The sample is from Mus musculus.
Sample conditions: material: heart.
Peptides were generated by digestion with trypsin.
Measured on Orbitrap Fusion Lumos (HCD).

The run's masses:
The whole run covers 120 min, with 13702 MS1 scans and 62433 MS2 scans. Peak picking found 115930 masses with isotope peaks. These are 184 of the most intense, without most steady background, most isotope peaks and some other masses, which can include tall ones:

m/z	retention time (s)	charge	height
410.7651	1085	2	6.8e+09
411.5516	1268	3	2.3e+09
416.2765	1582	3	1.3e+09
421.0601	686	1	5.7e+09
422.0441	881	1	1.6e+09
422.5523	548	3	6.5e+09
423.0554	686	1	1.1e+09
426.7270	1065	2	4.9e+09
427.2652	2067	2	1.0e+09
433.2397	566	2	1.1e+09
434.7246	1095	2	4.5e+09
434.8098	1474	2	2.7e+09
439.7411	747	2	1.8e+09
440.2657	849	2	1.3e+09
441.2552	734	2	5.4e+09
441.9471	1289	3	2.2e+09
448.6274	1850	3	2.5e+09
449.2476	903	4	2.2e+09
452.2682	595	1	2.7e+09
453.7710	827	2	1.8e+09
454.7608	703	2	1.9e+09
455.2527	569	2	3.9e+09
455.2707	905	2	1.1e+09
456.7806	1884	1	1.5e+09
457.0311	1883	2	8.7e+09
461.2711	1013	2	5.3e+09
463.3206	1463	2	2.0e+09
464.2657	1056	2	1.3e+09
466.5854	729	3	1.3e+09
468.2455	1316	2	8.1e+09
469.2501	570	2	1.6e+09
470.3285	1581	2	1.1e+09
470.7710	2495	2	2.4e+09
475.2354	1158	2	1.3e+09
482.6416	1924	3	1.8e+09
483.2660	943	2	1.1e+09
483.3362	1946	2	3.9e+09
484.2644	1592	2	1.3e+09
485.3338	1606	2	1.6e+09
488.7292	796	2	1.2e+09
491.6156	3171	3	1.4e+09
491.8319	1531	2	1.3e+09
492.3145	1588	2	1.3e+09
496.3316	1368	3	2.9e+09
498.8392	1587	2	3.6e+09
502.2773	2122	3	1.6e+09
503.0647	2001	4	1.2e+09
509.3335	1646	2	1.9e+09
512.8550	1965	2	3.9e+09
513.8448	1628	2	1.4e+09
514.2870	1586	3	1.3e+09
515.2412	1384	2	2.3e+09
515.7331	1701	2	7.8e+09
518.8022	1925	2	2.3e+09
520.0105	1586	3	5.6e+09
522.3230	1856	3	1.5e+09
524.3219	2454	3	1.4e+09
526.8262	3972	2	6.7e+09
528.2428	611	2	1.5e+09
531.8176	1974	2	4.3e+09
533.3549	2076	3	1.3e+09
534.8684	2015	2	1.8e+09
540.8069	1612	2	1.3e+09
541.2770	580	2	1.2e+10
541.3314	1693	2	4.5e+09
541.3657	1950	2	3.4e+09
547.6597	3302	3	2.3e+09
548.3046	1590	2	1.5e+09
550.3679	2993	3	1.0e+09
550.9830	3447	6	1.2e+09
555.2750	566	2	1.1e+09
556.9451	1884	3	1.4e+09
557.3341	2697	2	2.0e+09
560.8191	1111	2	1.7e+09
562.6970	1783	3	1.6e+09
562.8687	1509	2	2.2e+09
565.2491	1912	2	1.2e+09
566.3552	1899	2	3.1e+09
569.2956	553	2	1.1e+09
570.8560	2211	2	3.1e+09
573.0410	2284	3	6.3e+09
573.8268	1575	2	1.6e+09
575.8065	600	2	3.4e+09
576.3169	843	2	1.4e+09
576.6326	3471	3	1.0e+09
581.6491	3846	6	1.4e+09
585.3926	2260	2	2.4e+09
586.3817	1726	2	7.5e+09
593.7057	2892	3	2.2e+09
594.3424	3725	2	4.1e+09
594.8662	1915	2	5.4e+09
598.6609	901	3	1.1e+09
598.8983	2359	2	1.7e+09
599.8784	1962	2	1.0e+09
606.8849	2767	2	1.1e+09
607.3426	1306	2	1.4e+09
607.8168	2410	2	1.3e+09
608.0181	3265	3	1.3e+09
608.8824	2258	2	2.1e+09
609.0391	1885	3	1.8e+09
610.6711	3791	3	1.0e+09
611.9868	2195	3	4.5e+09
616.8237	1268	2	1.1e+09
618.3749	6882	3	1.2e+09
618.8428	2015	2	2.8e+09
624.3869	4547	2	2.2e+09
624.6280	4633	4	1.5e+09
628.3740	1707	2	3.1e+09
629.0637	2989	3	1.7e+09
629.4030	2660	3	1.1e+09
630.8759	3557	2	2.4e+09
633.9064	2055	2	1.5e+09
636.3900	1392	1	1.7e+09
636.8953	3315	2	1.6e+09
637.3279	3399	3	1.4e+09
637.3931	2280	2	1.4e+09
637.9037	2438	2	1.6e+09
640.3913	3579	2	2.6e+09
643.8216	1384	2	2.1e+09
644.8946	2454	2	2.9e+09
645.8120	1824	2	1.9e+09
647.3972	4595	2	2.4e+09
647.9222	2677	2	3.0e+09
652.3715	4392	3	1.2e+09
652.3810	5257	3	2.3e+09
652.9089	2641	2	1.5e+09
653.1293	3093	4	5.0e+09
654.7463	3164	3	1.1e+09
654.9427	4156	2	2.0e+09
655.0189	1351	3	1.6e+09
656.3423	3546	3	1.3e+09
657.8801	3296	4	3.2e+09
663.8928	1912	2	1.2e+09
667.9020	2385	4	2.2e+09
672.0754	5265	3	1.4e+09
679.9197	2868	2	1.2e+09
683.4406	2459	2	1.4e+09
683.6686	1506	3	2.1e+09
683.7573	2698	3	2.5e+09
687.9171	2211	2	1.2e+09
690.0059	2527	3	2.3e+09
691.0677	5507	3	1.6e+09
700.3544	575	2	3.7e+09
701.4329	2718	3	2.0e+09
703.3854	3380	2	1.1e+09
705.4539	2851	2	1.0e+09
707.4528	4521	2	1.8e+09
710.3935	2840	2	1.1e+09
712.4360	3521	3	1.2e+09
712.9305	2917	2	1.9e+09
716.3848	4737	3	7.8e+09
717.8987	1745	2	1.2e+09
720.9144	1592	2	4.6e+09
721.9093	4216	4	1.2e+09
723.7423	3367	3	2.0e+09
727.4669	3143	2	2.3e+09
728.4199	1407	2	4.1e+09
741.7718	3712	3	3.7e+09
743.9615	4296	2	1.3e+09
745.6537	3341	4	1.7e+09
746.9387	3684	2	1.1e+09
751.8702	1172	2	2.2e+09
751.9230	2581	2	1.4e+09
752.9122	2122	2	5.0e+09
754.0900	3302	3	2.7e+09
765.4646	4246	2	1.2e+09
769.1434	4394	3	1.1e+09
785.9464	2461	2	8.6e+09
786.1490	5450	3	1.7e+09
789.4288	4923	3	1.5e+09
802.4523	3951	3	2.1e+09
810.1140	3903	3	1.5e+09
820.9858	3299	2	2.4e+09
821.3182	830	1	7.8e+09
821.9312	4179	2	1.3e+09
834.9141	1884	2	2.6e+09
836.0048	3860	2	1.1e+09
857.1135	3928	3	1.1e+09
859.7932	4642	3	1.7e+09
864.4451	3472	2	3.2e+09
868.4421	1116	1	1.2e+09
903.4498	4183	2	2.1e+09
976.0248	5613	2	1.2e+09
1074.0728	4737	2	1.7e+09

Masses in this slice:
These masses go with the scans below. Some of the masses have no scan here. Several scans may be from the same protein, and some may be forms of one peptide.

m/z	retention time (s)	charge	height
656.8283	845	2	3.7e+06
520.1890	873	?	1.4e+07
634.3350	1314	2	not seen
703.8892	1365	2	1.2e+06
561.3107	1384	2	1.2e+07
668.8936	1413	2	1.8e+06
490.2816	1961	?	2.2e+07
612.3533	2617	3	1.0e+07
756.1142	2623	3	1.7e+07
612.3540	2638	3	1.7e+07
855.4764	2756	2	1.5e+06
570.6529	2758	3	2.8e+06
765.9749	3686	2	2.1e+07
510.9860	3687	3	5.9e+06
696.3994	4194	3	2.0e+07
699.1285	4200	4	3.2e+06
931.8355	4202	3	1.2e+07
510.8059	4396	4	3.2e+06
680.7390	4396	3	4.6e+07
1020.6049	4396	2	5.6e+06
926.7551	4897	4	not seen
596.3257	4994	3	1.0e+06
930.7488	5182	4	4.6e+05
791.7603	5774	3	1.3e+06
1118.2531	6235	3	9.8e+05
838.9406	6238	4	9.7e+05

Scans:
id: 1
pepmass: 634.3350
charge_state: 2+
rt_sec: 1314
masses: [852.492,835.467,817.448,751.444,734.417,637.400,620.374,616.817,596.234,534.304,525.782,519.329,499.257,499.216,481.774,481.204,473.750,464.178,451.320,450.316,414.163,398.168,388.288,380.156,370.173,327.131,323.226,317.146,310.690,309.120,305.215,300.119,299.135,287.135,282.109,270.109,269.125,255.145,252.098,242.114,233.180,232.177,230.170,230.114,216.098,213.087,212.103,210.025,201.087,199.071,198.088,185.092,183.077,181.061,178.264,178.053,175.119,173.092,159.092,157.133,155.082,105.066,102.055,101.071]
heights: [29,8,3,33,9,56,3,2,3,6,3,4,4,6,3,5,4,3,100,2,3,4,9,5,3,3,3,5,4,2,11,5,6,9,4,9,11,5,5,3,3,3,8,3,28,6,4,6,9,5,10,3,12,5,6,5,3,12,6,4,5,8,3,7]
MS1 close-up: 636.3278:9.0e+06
Top candidate: EASQTNWK(+304.21) 99%
From: Titin (Ttn, A2ASS6)
Peaks accounted for:
101.07	imm(Q)
102.06	a_1
159.09	imm(W)
173.09	a_2
183.08	b_2-18
198.09	internal-SQ-18
201.09	b_2
212.10	internal-QT-18
216.10	internal-SQ
230.11	internal-QT
269.13	internal-ASQ-18
270.11	b_3-18
287.14	internal-ASQ
299.14	internal-SQT-18
305.22	intact tag
317.15	internal-SQT
398.17	b_4-18
451.32	y_1
481.77	y_5-18^2
499.22	b_5-18
525.78	y_6-17^2
620.37	y_2-17
637.40	y_2
734.42	y_3-17
751.44	y_3
835.47	y_4-17
852.49	y_4

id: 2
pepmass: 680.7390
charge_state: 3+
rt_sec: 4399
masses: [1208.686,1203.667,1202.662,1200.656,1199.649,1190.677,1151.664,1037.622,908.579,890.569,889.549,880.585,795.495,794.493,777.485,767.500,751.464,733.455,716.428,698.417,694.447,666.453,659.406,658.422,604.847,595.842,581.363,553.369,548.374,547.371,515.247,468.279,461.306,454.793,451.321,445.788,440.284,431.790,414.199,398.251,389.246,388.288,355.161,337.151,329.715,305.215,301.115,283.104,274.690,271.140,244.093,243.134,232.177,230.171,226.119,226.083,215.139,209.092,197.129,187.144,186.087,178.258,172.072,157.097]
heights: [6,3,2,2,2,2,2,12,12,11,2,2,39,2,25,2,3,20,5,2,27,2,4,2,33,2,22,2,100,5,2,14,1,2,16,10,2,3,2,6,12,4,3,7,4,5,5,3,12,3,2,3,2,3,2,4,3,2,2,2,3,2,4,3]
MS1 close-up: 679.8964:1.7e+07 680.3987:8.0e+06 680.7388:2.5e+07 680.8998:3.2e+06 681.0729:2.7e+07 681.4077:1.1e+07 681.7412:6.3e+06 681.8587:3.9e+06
Top candidate: (+304.21)-YILTIENGVGQPK(+304.21) 99%
From: Titin (Ttn, A2ASS6)
Peaks accounted for:
157.10	internal-GV
172.07	internal-NG
186.09	internal-GQ
187.14	internal-LT-28
197.13	internal-LT-18
215.14	internal-LT
226.08	internal-EN-18
226.12	internal-QP
243.13	internal-IE
244.09	internal-EN
271.14	internal-NGV
274.69	y_2^2
283.10	internal-ENG-18
301.12	internal-ENG
305.22	intact tag
414.20	internal-IENG
440.28	a_1
451.32	y_1
468.28	b_1
548.37	y_2
553.37	a_2
581.36	b_2
658.42	y_3-18
659.41	y_3-17
666.45	a_3
694.45	b_3
716.43	y_4-17
733.46	y_4
767.50	a_4
777.49	b_4-18
795.50	b_4
880.59	a_5
889.55	y_6
890.57	b_5-18
908.58	b_5
1037.62	b_6
1151.66	b_7
1190.68	b_8-18
1208.69	b_8

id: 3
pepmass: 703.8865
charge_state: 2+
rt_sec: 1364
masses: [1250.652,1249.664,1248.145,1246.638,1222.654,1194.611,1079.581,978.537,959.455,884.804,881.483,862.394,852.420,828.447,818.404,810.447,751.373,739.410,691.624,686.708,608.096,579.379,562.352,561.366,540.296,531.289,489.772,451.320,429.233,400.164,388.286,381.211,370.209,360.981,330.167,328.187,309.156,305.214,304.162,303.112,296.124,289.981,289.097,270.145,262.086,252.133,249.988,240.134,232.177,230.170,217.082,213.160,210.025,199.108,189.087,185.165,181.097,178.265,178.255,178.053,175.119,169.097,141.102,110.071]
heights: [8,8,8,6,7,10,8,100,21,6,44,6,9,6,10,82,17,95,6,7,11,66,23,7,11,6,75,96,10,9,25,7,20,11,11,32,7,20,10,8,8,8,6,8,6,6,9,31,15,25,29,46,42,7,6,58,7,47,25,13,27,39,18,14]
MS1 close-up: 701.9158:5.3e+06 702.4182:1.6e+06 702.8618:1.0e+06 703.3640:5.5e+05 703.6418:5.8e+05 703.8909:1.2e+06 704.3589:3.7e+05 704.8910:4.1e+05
Top candidate: VLDTPAAC(+57.02)QK(+304.21) 99%
From: Titin (Ttn, A2ASS6)
Peaks accounted for:
141.10	internal-PA-28
169.10	internal-PA
181.10	internal-TP-18
185.17	a_2
189.09	internal-DT-28
199.11	internal-TP
213.16	b_2
217.08	internal-DT
240.13	internal-PAA
252.13	internal-TPA-18
270.15	internal-TPA
289.10	internal-C(+57.02)Q
303.11	internal-AAC(+57.02)
305.21	intact tag
328.19	b_3
330.17	internal-LDT
400.16	internal-PAAC(+57.02)
429.23	b_4
451.32	y_1
489.77	y_6^2
531.29	y_7-18^2
540.30	y_7^2
561.37	y_2-18
562.35	y_2-17
579.38	y_2
739.41	y_3
810.45	y_4
881.48	y_5
978.54	y_6
1079.58	y_7
1194.61	y_8

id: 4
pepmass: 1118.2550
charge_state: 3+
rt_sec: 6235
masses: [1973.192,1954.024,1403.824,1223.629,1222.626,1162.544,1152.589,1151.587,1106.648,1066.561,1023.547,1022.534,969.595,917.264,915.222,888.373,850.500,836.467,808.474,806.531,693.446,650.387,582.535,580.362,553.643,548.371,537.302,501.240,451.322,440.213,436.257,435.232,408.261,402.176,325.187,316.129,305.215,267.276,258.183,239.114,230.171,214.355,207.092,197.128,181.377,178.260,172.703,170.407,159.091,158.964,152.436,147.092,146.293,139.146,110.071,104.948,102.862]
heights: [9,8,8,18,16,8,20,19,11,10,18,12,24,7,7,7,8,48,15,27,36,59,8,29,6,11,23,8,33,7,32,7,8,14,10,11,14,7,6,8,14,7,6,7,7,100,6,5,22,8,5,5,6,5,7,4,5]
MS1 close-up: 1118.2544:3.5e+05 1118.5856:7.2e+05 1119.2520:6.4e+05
Top candidate: (+304.21)-MTLWWEAPLNDGC(+57.02)APVTHYIIEK(+304.21) 99%
From: Titin (Ttn, A2ASS6)
Peaks accounted for:
110.07	imm(H)
159.09	imm(W)
197.13	internal-PV
239.11	internal-TH
305.22	intact tag
316.13	internal-WE
325.19	internal-PLN
402.18	internal-THY
408.26	a_1
435.23	internal-PVTH
436.26	b_1
440.21	internal-PLND
451.32	y_1
537.30	b_2
580.36	y_2
650.39	b_3
693.45	y_3
806.53	y_4
808.47	a_4
836.47	b_4
969.60	y_5
1106.65	y_6
1151.59	b_6
1152.59	b_6 M+1
1222.63	b_7
1223.63	b_7 M+1
1403.82	y_9

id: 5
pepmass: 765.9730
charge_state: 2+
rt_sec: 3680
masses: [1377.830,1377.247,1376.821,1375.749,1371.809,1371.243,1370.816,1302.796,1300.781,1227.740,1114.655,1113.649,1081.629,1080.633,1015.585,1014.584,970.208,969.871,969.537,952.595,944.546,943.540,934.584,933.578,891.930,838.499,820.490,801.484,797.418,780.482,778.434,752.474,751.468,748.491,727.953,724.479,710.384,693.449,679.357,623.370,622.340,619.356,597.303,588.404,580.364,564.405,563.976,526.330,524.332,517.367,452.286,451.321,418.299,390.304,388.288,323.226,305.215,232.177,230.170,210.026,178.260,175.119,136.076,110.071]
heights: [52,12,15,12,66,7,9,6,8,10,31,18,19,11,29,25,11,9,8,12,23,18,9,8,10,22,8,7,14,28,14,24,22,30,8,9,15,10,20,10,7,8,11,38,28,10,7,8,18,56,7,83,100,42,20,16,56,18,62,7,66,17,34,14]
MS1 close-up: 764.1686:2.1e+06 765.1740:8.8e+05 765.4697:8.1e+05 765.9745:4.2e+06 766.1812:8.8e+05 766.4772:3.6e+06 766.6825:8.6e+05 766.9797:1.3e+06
Top candidate: (+304.21)-IVAYSIEK(+304.21) 99%
From: Titin (Ttn, A2ASS6)
Peaks accounted for:
136.08	imm(Y)
305.22	intact tag
390.30	a_1
418.30	b_1
451.32	y_1
517.37	b_2
580.36	y_2
588.40	b_3
693.45	y_3
751.47	b_4
780.48	y_4
820.49	b_5-18
838.50	b_5
933.58	b_6-18
943.54	y_5
1014.58	y_6
1015.59	y_6 M+1
1080.63	b_7
1113.65	y_7

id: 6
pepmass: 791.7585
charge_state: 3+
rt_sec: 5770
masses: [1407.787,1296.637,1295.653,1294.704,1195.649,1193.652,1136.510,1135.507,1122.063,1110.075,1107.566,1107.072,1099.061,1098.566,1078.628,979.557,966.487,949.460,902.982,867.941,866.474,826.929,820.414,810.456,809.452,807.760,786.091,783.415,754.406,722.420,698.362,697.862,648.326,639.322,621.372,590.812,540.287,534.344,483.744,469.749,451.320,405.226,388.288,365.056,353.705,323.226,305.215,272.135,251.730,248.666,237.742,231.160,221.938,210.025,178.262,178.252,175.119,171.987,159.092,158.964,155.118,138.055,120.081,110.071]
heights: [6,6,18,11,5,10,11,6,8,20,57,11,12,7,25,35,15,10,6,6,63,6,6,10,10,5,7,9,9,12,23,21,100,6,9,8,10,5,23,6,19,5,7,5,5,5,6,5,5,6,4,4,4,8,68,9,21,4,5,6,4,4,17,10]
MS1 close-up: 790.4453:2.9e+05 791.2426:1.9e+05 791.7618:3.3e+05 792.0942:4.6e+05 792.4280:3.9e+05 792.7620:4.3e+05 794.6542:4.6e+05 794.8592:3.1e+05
Top candidate: (+304.21)-RMNMEITDVLGSTSLFVR 99%
From: Titin (Ttn, A2ASS6)
Peaks accounted for:
120.08	imm(F)
175.12	y_1
231.16	b_1^2
305.22	intact tag
353.71	b_3^2
405.23	y_7^2
483.74	b_5^2
534.34	y_4
540.29	b_6^2
590.81	b_7^2
621.37	y_5
639.32	b_8-18^2
648.33	b_8^2
697.86	b_9^2
698.36	b_9^2 M+1
722.42	y_6
754.41	b_10^2
786.09	precursor-17^3
809.45	y_7
820.41	b_4-17
866.47	y_8
867.94	b_13-18^2
949.46	b_5-17
966.49	b_5
979.56	y_9
1078.63	y_10
1193.65	y_11
1294.70	y_12
1295.65	b_8
1407.79	y_13

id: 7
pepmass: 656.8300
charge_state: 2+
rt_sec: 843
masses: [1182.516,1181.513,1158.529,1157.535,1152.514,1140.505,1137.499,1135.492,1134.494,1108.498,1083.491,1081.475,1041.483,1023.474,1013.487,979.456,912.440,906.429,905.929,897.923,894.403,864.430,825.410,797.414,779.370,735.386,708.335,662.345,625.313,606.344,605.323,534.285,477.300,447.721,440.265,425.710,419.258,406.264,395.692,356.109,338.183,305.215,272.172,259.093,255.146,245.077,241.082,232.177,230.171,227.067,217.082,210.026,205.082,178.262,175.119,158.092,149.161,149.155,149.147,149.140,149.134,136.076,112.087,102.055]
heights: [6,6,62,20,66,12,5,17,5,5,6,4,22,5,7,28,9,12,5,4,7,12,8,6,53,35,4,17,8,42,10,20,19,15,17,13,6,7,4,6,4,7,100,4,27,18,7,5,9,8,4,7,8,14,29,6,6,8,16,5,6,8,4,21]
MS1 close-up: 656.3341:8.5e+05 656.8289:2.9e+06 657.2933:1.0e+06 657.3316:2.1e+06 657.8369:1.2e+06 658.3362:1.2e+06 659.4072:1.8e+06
Top candidate: (+304.21)-NDAGYSEPR 99%
From: Titin (Ttn, A2ASS6)
Peaks accounted for:
102.06	imm(E)
112.09	imm(R-17)
136.08	imm(Y)
158.09	y_1-17
175.12	y_1
255.15	y_2-17
272.17	y_2
305.22	intact tag
419.26	b_1
534.29	b_2
605.32	b_3
662.35	b_4
708.34	y_6
779.37	y_7
797.41	a_5
825.41	b_5
894.40	y_8
912.44	b_6
1013.49	a_7
1023.47	b_7-18
1041.48	b_7

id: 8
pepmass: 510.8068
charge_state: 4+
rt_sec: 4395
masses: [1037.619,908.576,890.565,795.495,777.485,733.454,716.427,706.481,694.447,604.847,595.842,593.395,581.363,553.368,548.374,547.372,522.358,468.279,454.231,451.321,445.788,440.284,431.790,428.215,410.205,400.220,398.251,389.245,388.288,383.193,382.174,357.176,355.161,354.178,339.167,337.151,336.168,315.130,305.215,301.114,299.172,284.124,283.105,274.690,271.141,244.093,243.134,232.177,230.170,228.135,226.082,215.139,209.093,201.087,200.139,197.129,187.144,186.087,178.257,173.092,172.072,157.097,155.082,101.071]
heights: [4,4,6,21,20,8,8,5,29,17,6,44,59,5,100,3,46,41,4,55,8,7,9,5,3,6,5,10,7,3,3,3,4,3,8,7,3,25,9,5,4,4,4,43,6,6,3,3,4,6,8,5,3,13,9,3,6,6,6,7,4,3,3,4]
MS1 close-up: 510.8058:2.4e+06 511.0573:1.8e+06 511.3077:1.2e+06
Same neutral mass as scan 2, at another charge and at about the same time. The peaks in common include scan 2's b_3, b_4, b_5, b_6, y_1, y_2, y_2^2 and y_4.
Top candidate: (+304.21)-YILTIENGVGQPK(+304.21) 99%
From: Titin (Ttn, A2ASS6)
Peaks accounted for:
101.07	imm(Q)
157.10	internal-GV
172.07	internal-NG
186.09	internal-GQ
187.14	internal-LT-28
197.13	internal-LT-18
215.14	internal-LT
226.08	internal-EN-18
243.13	internal-IE
244.09	internal-EN
271.14	internal-NGV
274.69	y_2^2
283.11	internal-ENG-18
301.11	internal-ENG
305.22	intact tag
339.17	internal-IEN-18
357.18	internal-IEN
440.28	a_1
451.32	y_1
468.28	b_1
548.37	y_2
553.37	a_2
581.36	b_2
694.45	b_3
716.43	y_4-17
733.45	y_4
777.49	b_4-18
795.50	b_4
890.57	b_5-18
908.58	b_5
1037.62	b_6

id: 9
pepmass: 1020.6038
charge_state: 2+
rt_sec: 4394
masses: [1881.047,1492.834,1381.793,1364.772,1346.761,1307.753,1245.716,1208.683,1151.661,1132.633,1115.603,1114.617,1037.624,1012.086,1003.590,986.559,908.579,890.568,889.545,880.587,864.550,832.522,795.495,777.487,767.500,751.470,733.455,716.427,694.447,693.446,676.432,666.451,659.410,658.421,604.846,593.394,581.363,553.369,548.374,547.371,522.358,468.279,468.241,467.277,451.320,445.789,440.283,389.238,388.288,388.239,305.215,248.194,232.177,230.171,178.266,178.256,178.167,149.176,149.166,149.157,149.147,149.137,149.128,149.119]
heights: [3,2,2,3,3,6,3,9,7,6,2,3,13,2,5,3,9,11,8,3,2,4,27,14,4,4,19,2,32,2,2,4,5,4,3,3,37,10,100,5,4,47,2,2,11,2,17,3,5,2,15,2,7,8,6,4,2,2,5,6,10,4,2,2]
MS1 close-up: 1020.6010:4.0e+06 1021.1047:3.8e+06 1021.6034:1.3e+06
The same neutral mass as scan 2, in a different charge state and at about the same time. Recurring here: scan 2's b_5, b_6, b_7, b_8, y_1, y_2, y_4 and y_6.
Top candidate: (+304.21)-YILTIENGVGQPK(+304.21) 99%
From: Titin (Ttn, A2ASS6)
Peaks accounted for:
305.22	intact tag
440.28	a_1
451.32	y_1
468.28	b_1
548.37	y_2
553.37	a_2
581.36	b_2
658.42	y_3-18
659.41	y_3-17
666.45	a_3
676.43	y_3
694.45	b_3
716.43	y_4-17
733.46	y_4
767.50	a_4
777.49	b_4-18
795.50	b_4
832.52	y_5
880.59	a_5
889.55	y_6
890.57	b_5-18
908.58	b_5
986.56	y_7-17
1003.59	y_7
1012.09	precursor-17^2
1037.62	b_6
1114.62	y_8-18
1115.60	y_8-17
1132.63	y_8
1151.66	b_7
1208.68	b_8
1245.72	y_9
1307.75	b_9
1346.76	y_10
1364.77	b_10
1492.83	b_11

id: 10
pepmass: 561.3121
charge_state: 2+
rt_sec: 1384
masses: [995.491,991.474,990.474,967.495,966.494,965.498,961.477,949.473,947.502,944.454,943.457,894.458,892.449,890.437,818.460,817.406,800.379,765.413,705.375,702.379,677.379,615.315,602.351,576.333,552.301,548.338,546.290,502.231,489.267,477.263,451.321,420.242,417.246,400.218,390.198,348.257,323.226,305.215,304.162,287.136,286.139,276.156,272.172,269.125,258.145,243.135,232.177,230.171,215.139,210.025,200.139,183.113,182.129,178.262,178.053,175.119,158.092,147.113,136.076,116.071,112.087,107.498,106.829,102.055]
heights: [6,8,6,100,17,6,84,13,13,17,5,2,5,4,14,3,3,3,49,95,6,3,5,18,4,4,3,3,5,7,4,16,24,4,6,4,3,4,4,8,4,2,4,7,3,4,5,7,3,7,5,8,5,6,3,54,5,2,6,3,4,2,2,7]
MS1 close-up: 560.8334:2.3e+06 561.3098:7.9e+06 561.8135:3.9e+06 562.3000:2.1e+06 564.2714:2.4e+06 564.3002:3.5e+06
Top candidate: (+304.21)-DGVEIER 99%
From: Titin (Ttn, A2ASS6)
Peaks accounted for:
102.06	imm(E)
112.09	imm(R-17)
158.09	y_1-17
175.12	y_1
215.14	internal-EI-28
243.14	internal-EI
286.14	internal-GVE
287.14	y_2-17
304.16	y_2
305.22	intact tag
400.22	y_3-17
417.25	y_3
420.24	b_1
477.26	b_2
546.29	y_4
548.34	a_3
552.30	precursor-18^2
576.33	b_3
677.38	a_4
702.38	y_6
705.38	b_4
818.46	b_5
947.50	b_6

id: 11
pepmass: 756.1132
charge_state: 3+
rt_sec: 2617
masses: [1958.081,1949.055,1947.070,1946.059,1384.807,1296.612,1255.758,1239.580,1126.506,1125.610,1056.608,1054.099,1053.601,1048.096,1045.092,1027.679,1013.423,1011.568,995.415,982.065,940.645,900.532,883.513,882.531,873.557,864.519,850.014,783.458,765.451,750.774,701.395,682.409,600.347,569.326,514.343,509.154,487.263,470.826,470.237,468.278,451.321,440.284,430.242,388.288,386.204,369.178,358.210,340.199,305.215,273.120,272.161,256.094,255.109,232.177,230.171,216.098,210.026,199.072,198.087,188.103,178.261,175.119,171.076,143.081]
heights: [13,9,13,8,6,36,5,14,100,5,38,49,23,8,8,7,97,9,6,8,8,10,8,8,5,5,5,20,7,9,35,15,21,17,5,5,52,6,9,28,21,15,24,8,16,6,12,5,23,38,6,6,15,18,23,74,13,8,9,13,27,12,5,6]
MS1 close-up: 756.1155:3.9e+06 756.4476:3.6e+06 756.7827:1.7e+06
Top candidate: (+304.21)-YTLTVENNSGK(+304.21)K(+304.21) 99%
From: Titin (Ttn, A2ASS6)
Peaks accounted for:
305.22	intact tag
440.28	a_1
451.32	y_1
468.28	b_1
470.83	y_3^2
514.34	y_4^2
569.33	b_2
682.41	b_3
765.45	b_4-18
783.46	b_4
864.52	b_5-18
882.53	b_5
940.65	y_3
1011.57	b_6
1027.68	y_4
1125.61	b_7
1255.76	y_6
1384.81	y_7

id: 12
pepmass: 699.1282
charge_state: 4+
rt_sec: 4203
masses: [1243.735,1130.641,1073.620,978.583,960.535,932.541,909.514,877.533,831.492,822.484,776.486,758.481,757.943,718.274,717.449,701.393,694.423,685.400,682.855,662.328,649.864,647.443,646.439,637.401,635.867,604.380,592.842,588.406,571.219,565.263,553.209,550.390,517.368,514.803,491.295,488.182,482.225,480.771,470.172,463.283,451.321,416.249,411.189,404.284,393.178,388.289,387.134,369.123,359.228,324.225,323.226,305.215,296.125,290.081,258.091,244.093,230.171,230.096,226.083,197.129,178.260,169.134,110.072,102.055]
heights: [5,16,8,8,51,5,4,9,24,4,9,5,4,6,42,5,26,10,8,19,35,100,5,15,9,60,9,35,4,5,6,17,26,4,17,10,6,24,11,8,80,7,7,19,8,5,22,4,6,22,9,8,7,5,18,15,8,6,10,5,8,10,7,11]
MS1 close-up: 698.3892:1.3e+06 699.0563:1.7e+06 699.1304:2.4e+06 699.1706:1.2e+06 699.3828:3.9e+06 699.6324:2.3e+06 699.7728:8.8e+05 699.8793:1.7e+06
Top candidate: (+304.21)-VLAENEIGIGEPC(+57.02)ETTEPVK(+304.21) 99%
From: Titin (Ttn, A2ASS6)
Peaks accounted for:
102.06	imm(E)
169.13	internal-PV-28
197.13	internal-PV
226.08	internal-EN-18
230.10	internal-PC(+57.02)-28
244.09	internal-EN
258.09	internal-PC(+57.02)
290.08	internal-C(+57.02)E
305.22	intact tag
324.23	y_3^2
369.12	internal-EPC(+57.02)-18
387.13	internal-EPC(+57.02)
404.28	b_1
451.32	y_1
488.18	internal-PC(+57.02)ET
517.37	b_2
550.39	y_2
588.41	b_3
647.44	y_3
682.86	y_9^2
717.45	b_4
718.27	internal-PC(+57.02)ETTE
758.48	y_4-18
776.49	y_4
831.49	b_5
877.53	y_5
932.54	a_6
960.54	b_6
978.58	y_6
1073.62	b_7
1130.64	b_8
1243.74	b_9

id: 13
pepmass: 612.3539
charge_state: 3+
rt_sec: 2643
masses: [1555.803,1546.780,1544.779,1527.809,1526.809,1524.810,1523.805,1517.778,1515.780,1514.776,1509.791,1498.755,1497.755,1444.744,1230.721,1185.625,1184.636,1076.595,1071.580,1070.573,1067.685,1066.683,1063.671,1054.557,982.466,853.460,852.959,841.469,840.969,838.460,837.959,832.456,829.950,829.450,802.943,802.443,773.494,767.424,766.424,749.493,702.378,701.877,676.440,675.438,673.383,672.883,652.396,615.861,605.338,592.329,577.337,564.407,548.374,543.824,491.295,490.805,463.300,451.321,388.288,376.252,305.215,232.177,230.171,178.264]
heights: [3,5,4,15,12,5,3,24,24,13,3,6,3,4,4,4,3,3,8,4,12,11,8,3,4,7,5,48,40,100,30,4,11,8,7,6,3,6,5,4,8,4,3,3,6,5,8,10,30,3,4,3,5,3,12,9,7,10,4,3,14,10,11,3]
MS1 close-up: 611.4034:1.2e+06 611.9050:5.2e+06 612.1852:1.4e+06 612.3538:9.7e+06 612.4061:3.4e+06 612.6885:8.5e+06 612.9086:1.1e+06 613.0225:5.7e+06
Top candidate: (+304.21)-WNPPLRDGGSK(+304.21) 99%
From: Titin (Ttn, A2ASS6)
Peaks accounted for:
305.22	intact tag
451.32	y_1
463.30	a_1
491.30	b_1
577.34	a_2
592.33	b_7^2
605.34	b_2
615.86	y_9^2
652.40	y_4
672.88	y_10^2
673.38	y_10^2 M+1
767.42	y_5
1230.72	y_9

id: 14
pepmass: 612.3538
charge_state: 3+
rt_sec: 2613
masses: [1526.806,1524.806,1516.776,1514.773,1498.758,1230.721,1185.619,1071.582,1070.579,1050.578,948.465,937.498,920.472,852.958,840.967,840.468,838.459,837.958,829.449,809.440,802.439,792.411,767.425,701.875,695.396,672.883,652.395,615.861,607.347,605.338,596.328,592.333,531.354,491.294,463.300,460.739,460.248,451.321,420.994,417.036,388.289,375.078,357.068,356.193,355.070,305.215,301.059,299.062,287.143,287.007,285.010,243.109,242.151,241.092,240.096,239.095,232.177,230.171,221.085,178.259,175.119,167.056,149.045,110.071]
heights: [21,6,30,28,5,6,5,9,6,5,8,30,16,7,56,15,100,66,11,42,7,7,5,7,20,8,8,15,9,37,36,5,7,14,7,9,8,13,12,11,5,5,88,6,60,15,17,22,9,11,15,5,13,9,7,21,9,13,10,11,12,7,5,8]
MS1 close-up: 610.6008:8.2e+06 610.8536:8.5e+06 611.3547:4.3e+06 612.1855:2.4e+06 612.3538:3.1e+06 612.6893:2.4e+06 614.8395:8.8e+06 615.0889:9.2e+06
The same precursor as scan 13. Shared peaks include that scan's b_2, b_7^2, y_1, y_4, y_5, y_9, y_9^2 and y_10^2.
Top candidate: (+304.21)-WNPPLRDGGSK(+304.21) 90%
From: Titin (Ttn, A2ASS6)
Peaks accounted for:
305.22	intact tag
451.32	y_1
463.30	a_1
491.29	b_1
592.33	b_7^2
605.34	b_2
607.35	y_9-17^2
615.86	y_9^2
652.40	y_4
672.88	y_10^2
767.43	y_5
1230.72	y_9

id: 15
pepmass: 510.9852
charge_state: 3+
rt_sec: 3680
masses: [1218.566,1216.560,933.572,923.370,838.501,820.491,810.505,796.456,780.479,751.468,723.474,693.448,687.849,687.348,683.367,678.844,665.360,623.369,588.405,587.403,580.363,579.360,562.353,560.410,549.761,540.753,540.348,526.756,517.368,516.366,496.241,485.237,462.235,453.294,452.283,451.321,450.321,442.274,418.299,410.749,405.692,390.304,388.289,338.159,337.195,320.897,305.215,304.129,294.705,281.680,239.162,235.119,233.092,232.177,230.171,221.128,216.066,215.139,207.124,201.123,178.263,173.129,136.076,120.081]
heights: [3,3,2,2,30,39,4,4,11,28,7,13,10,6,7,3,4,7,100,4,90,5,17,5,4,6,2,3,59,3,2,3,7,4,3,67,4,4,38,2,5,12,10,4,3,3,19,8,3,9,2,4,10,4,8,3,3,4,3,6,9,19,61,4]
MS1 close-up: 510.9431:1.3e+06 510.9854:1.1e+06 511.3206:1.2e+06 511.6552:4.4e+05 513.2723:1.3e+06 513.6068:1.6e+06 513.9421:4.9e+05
Same neutral mass as scan 5, in a different charge state and at about the same time. Shared peaks include that scan's b_2, b_3, b_4, b_5, y_1, y_2, y_3 and y_4.
Top candidate: (+304.21)-IVAYSIEK(+304.21) 99%
From: Titin (Ttn, A2ASS6)
Peaks accounted for:
136.08	imm(Y)
173.13	internal-SI-28
201.12	internal-SI
281.68	y_2-18^2
305.22	intact tag
390.30	a_1
418.30	b_1
451.32	y_1
517.37	b_2
560.41	a_3
562.35	y_2-18
580.36	y_2
588.41	b_3
693.45	y_3
723.47	a_4
751.47	b_4
780.48	y_4
810.51	a_5
820.49	b_5-18
838.50	b_5
933.57	b_6-18

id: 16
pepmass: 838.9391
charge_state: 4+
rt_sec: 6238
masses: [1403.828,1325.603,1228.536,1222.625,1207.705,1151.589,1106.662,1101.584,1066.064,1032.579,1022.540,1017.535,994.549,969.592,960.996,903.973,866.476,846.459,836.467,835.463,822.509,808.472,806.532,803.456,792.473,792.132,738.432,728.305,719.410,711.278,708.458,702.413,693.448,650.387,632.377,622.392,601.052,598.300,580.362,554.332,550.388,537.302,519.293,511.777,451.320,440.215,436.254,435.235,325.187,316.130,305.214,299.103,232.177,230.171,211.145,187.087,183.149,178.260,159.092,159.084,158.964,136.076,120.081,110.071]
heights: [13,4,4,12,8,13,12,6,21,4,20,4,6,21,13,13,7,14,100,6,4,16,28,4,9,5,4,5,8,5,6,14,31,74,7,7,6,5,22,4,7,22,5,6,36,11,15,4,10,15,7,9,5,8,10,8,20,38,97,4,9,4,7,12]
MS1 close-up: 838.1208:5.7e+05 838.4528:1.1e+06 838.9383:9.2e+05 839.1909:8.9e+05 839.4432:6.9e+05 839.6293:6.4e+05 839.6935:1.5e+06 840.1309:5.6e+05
The same neutral mass as scan 4, at another charge and at about the same time. The peaks in common include scan 4's b_7, y_1, y_2, y_3, y_4, y_5, y_6 and y_9.
Top candidate: (+304.21)-MTLWWEAPLNDGC(+57.02)APVTHYIIEK(+304.21) 99%
From: Titin (Ttn, A2ASS6)
Peaks accounted for:
110.07	imm(H)
136.08	imm(Y)
159.09	imm(W)
183.15	internal-PL-28
211.15	internal-PL
305.21	intact tag
316.13	internal-WE
325.19	internal-PLN
435.24	internal-PVTH
436.25	b_1
440.22	internal-PLND
451.32	y_1
519.29	b_2-18
537.30	b_2
580.36	y_2
598.30	internal-PVTHY
622.39	a_3
632.38	b_3-18
650.39	b_3
693.45	y_3
702.41	y_9^2
806.53	y_4
808.47	a_4
836.47	b_4
846.46	y_12^2
903.97	y_13^2
961.00	y_14^2
969.59	y_5
994.55	a_5
1017.54	y_15^2
1022.54	b_5
1066.06	y_16^2
1101.58	y_17^2
1106.66	y_6
1151.59	b_6
1207.71	y_7
1222.63	b_7
1403.83	y_9

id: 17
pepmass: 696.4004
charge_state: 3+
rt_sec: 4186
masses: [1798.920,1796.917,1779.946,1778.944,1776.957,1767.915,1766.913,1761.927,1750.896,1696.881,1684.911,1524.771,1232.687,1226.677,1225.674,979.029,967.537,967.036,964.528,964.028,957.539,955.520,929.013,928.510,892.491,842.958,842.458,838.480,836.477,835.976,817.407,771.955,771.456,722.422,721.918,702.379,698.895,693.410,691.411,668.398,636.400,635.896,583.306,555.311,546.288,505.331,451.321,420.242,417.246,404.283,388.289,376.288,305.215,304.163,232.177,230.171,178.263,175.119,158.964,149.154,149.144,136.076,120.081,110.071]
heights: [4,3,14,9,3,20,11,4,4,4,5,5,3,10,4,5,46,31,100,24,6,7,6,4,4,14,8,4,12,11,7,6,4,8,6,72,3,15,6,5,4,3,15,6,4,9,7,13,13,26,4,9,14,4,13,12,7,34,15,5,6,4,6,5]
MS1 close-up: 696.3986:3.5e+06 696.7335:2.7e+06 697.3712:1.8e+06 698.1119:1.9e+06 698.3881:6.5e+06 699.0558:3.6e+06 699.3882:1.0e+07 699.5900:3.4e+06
Compared with scan 10, this peptide measures about 965.57 Da heavier. The peaks in common include scan 10's y_1, y_2, y_3, y_4 and y_6.
Top candidate: (+304.21)-VTWFK(+304.21)DGVEIER 99%
From: Titin (Ttn, A2ASS6)
Peaks accounted for:
120.08	imm(F)
175.12	y_1
304.16	y_2
305.22	intact tag
376.29	a_1
404.28	b_1
417.25	y_3
505.33	b_2
546.29	y_4
635.90	b_5^2
636.40	b_5^2 M+1
691.41	b_3
693.41	b_6^2
698.90	y_9^2
702.38	y_6
721.92	b_7^2
722.42	b_7^2 M+1
771.46	b_8^2
771.96	b_8^2 M+1
817.41	y_7
835.98	b_9^2
836.48	b_9^2 M+1
838.48	b_4
842.46	y_11^2
842.96	y_11^2 M+1
1232.69	y_8-17

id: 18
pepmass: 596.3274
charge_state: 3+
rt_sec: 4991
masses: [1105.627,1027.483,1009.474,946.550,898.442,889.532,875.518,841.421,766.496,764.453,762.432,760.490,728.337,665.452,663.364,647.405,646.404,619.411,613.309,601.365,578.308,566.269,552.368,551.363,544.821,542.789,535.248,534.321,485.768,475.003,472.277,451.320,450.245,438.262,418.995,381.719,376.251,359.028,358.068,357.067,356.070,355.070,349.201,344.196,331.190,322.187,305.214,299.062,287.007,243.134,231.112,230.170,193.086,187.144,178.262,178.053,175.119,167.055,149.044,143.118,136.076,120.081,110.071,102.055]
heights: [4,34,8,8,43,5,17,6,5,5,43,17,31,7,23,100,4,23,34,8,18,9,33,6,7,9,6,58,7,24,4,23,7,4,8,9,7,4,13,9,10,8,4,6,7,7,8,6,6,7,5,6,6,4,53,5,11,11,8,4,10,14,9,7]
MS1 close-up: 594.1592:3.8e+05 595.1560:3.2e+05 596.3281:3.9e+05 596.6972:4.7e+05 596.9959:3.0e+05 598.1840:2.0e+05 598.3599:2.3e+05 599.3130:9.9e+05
Top candidate: (+304.21)-ATGLIEGLDYQFR 99%
From: Titin (Ttn, A2ASS6)
Peaks accounted for:
102.06	imm(E)
120.08	imm(F)
136.08	imm(Y)
175.12	y_1
243.13	internal-IE
305.21	intact tag
322.19	y_2
376.25	b_1
450.25	y_3
534.32	b_3
613.31	y_4
619.41	a_4
647.41	b_4
728.34	y_5
760.49	b_5
841.42	y_6
889.53	b_6
898.44	y_7
946.55	b_7
1009.47	y_8-18
1027.48	y_8
Probably mixed in: (+304.21)-EASAVLFTITK(+304.21) (3+, m/z 596.70): y_1 451.32, y_2 552.37, b_4 663.36, y_3 665.45, b_5 762.43, y_4 766.50, b_6 875.52

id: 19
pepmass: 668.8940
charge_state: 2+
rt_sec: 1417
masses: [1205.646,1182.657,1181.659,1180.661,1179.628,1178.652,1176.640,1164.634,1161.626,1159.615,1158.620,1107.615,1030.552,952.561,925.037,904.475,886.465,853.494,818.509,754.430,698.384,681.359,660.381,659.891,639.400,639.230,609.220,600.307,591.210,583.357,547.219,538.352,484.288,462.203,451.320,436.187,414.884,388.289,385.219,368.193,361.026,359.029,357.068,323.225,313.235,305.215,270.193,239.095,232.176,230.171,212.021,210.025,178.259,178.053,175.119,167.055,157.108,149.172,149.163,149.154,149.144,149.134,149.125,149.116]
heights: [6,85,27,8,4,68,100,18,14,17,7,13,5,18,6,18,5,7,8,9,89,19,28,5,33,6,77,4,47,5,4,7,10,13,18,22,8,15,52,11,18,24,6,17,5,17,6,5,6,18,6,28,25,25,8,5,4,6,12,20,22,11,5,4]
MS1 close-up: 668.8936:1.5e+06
Top candidate: RLDVVDTSK(+304.21) 99%
From: Titin (Ttn, A2ASS6)
Peaks accounted for:
270.19	b_2
305.22	intact tag
368.19	b_3-17
385.22	b_3
451.32	y_1
484.29	b_4
538.35	y_2
583.36	b_5
639.40	y_3
659.89	precursor-18^2
660.38	precursor-17^2
681.36	b_6-17
698.38	b_6
754.43	y_4
853.49	y_5
886.47	b_8
952.56	y_6

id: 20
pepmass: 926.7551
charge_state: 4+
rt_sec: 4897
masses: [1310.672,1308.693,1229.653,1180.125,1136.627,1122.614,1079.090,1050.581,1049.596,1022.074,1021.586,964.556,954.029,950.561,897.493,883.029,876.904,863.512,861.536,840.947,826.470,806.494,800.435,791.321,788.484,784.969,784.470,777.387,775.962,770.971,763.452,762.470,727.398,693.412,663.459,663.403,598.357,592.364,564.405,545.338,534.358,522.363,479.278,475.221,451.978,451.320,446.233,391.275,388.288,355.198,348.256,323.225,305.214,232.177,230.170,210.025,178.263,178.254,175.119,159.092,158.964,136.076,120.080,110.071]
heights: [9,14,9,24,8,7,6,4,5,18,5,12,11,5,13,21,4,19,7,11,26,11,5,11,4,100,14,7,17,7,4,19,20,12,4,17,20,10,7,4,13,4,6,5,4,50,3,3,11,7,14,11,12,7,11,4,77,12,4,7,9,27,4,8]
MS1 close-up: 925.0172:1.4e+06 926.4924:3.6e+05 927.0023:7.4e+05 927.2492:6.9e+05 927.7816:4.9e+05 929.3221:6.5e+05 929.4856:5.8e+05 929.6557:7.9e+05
Top candidate: (+304.21)-SSITLGWSK(+304.21)PVYDGGSDVTGYVVEM(+15.99)K(+304.21) 90%
From: Titin (Ttn, A2ASS6)
Peaks accounted for:
136.08	imm(Y)
159.09	imm(W)
305.21	intact tag
355.20	y_3-18^2
451.32	y_1
475.22	internal-PVYD
479.28	b_2
534.36	y_2-64
592.36	b_3
598.36	y_2
663.40	y_3-64
693.41	b_4
727.40	y_3
762.47	y_4-64
775.96	b_9-18^2
784.97	b_9^2
788.48	b_5-18
806.49	b_5
826.47	y_4
861.54	y_5-64
863.51	b_6
883.03	b_11^2
964.56	b_12^2
1022.07	b_13^2
1049.60	b_7
1050.58	b_14^2
1079.09	b_15^2
1122.61	b_16^2
1136.63	b_8
1180.13	b_17^2
1229.65	b_18^2
1308.69	b_20^2

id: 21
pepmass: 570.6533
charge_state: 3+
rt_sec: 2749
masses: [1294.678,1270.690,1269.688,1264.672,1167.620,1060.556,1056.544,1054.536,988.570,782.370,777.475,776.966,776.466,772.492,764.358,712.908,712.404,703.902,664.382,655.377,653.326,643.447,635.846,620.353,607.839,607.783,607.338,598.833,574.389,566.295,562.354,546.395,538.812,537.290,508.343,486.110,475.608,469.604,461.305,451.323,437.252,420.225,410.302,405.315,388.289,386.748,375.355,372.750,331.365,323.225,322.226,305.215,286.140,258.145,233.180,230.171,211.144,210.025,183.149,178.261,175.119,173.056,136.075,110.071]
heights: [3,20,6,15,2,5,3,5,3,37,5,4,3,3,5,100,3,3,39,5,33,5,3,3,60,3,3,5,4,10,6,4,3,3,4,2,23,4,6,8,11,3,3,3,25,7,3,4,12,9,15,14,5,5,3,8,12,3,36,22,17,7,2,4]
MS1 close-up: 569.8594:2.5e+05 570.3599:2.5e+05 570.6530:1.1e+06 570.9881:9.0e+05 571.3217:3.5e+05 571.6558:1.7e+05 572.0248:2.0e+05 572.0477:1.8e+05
Top candidate: DGLPLK(+304.21)ESEYVR 99%
From: Titin (Ttn, A2ASS6)
Peaks accounted for:
136.08	imm(Y)
173.06	b_2
175.12	y_1
183.15	internal-LP-28
211.14	internal-LP
258.15	a_3
286.14	b_3
305.22	intact tag
420.23	y_3-17
437.25	y_3
475.61	y_9^3
546.40	internal-LK(+304.21)
562.35	internal-K(+304.21)E
566.30	y_4
598.83	y_7-18^2
607.84	y_7^2
643.45	internal-PLK(+304.21)
653.33	y_5
655.38	y_8-18^2
664.38	y_8^2
703.90	y_9-18^2
712.91	y_9^2
764.36	y_6-18
772.49	internal-PLK(+304.21)E
782.37	y_6
988.57	internal-PLK(+304.21)ESE

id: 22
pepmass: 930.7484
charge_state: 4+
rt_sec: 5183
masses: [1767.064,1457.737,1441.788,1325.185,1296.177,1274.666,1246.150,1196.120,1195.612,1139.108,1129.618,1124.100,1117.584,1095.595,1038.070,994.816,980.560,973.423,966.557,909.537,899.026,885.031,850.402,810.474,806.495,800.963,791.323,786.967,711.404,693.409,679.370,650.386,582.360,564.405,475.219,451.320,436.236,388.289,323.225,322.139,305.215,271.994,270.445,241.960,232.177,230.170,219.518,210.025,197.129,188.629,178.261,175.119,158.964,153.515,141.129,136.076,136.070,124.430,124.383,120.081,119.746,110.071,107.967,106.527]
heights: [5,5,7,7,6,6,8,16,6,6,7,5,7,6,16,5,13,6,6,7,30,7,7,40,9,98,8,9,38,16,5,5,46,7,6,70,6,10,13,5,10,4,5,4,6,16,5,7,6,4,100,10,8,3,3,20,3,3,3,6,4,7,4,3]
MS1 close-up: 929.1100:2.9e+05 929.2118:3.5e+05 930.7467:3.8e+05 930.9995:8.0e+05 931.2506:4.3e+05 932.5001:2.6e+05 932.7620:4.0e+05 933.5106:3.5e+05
Against scan 20, this peptide measures about 15.97 Da heavier. Recurring here: that scan's b_4, b_5 and y_1.
Top candidate: (+304.21)-SSITLGW(+31.99)SK(+304.21)PVYDGGSDVTGYVVEMK(+304.21) 85%; else another sequence or form 15%
From: Titin (Ttn, A2ASS6)
Peaks accounted for:
136.08	imm(Y)
197.13	internal-PV
305.22	intact tag
322.14	internal-TGY
451.32	y_1
475.22	internal-PVYD
582.36	y_2
693.41	b_4
711.40	y_3
800.96	b_9^2
806.50	b_5
810.47	y_4
899.03	b_11^2
909.54	y_5
980.56	b_12^2
1038.07	b_13^2
1129.62	y_7
1196.12	b_17^2
1296.18	b_19^2
1457.74	y_21^2

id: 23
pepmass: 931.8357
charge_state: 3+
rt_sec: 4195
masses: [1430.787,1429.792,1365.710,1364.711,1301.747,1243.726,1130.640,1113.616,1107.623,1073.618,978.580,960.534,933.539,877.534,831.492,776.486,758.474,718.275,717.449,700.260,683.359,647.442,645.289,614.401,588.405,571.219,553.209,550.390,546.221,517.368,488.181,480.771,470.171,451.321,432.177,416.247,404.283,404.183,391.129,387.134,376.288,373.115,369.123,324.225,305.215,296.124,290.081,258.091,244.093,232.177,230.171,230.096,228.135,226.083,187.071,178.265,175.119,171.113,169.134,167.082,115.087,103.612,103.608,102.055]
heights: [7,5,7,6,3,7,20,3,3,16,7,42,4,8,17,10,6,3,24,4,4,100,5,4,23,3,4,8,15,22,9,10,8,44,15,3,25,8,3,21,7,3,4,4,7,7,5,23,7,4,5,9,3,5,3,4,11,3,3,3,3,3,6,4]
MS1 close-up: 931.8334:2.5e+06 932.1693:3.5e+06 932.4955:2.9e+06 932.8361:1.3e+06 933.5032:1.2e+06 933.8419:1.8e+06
Same neutral mass as scan 12, in a different charge state and at about the same time. Recurring here: that scan's b_9, y_1, y_2, y_3, y_3^2, y_4, y_5 and y_6.
Top candidate: (+304.21)-VLAENEIGIGEPC(+57.02)ETTEPVK(+304.21) 99%
From: Titin (Ttn, A2ASS6)
Peaks accounted for:
102.06	imm(E)
171.11	internal-IG
187.07	internal-GE
226.08	internal-EN-18
228.14	internal-GIG
230.10	internal-PC(+57.02)-28
244.09	internal-EN
258.09	internal-PC(+57.02)
290.08	internal-C(+57.02)E
305.22	intact tag
324.23	y_3^2
369.12	internal-EPC(+57.02)-18
376.29	a_1
387.13	internal-EPC(+57.02)
391.13	internal-C(+57.02)ET
404.28	b_1
451.32	y_1
488.18	internal-PC(+57.02)ET
517.37	b_2
550.39	y_2
588.41	b_3
647.44	y_3
717.45	b_4
718.28	internal-PC(+57.02)ETTE
758.47	y_4-18
776.49	y_4
831.49	b_5
877.53	y_5
960.53	b_6
978.58	y_6
1073.62	b_7
1107.62	y_7
1113.62	b_8-17
1130.64	b_8
1243.73	b_9
1364.71	y_9
1365.71	y_9 M+1
1429.79	b_11
1430.79	b_11 M+1

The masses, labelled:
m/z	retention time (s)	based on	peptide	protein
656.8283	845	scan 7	(+304.21)-NDAGYSEPR	Ttn
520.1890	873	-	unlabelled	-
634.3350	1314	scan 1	EASQTNWK(+304.21)	Ttn
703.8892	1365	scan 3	VLDTPAAC(+57.02)QK(+304.21)	Ttn
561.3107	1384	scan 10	(+304.21)-DGVEIER	Ttn
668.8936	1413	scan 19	RLDVVDTSK(+304.21)	Ttn
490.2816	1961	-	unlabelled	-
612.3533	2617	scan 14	(+304.21)-WNPPLRDGGSK(+304.21)	Ttn
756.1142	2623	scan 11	(+304.21)-YTLTVENNSGK(+304.21)K(+304.21)	Ttn
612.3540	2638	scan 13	(+304.21)-WNPPLRDGGSK(+304.21)	Ttn
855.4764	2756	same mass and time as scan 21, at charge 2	DGLPLK(+304.21)ESEYVR	Ttn
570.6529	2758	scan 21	DGLPLK(+304.21)ESEYVR	Ttn
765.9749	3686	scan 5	(+304.21)-IVAYSIEK(+304.21)	Ttn
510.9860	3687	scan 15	(+304.21)-IVAYSIEK(+304.21)	Ttn
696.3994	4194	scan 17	(+304.21)-VTWFK(+304.21)DGVEIER	Ttn
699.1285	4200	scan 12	(+304.21)-VLAENEIGIGEPC(+57.02)ETTEPVK(+304.21)	Ttn
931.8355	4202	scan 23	(+304.21)-VLAENEIGIGEPC(+57.02)ETTEPVK(+304.21)	Ttn
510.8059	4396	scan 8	(+304.21)-YILTIENGVGQPK(+304.21)	Ttn
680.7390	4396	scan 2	(+304.21)-YILTIENGVGQPK(+304.21)	Ttn
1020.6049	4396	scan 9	(+304.21)-YILTIENGVGQPK(+304.21)	Ttn
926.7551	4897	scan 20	(+304.21)-SSITLGWSK(+304.21)PVYDGGSDVTGYVVEM(+15.99)K(+304.21)	Ttn
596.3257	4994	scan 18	(+304.21)-ATGLIEGLDYQFR	Ttn
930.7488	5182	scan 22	(+304.21)-SSITLGW(+31.99)SK(+304.21)PVYDGGSDVTGYVVEMK(+304.21)	Ttn
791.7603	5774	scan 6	(+304.21)-RMNMEITDVLGSTSLFVR	Ttn
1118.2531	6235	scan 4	(+304.21)-MTLWWEAPLNDGC(+57.02)APVTHYIIEK(+304.21)	Ttn
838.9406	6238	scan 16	(+304.21)-MTLWWEAPLNDGC(+57.02)APVTHYIIEK(+304.21)	Ttn

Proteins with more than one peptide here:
- Scans 1, 2, 3, 4, 5, 6, 7, 8, 9, 10, 11, 12, 13, 14, 15, 16, 17, 18, 19, 20, 21, 22 and 23: 16 peptides of Titin (Ttn, A2ASS6). These scans cover residues 28970-28995, 29131-29143, 29151-29160, 29228-29247, 29389-29400, 29487-29494, 29607-29619, 29664-29682, 29779-29808, 29858-29880, 30215-30226, 30340-30348 and 30411-30419 of its 35213 residues.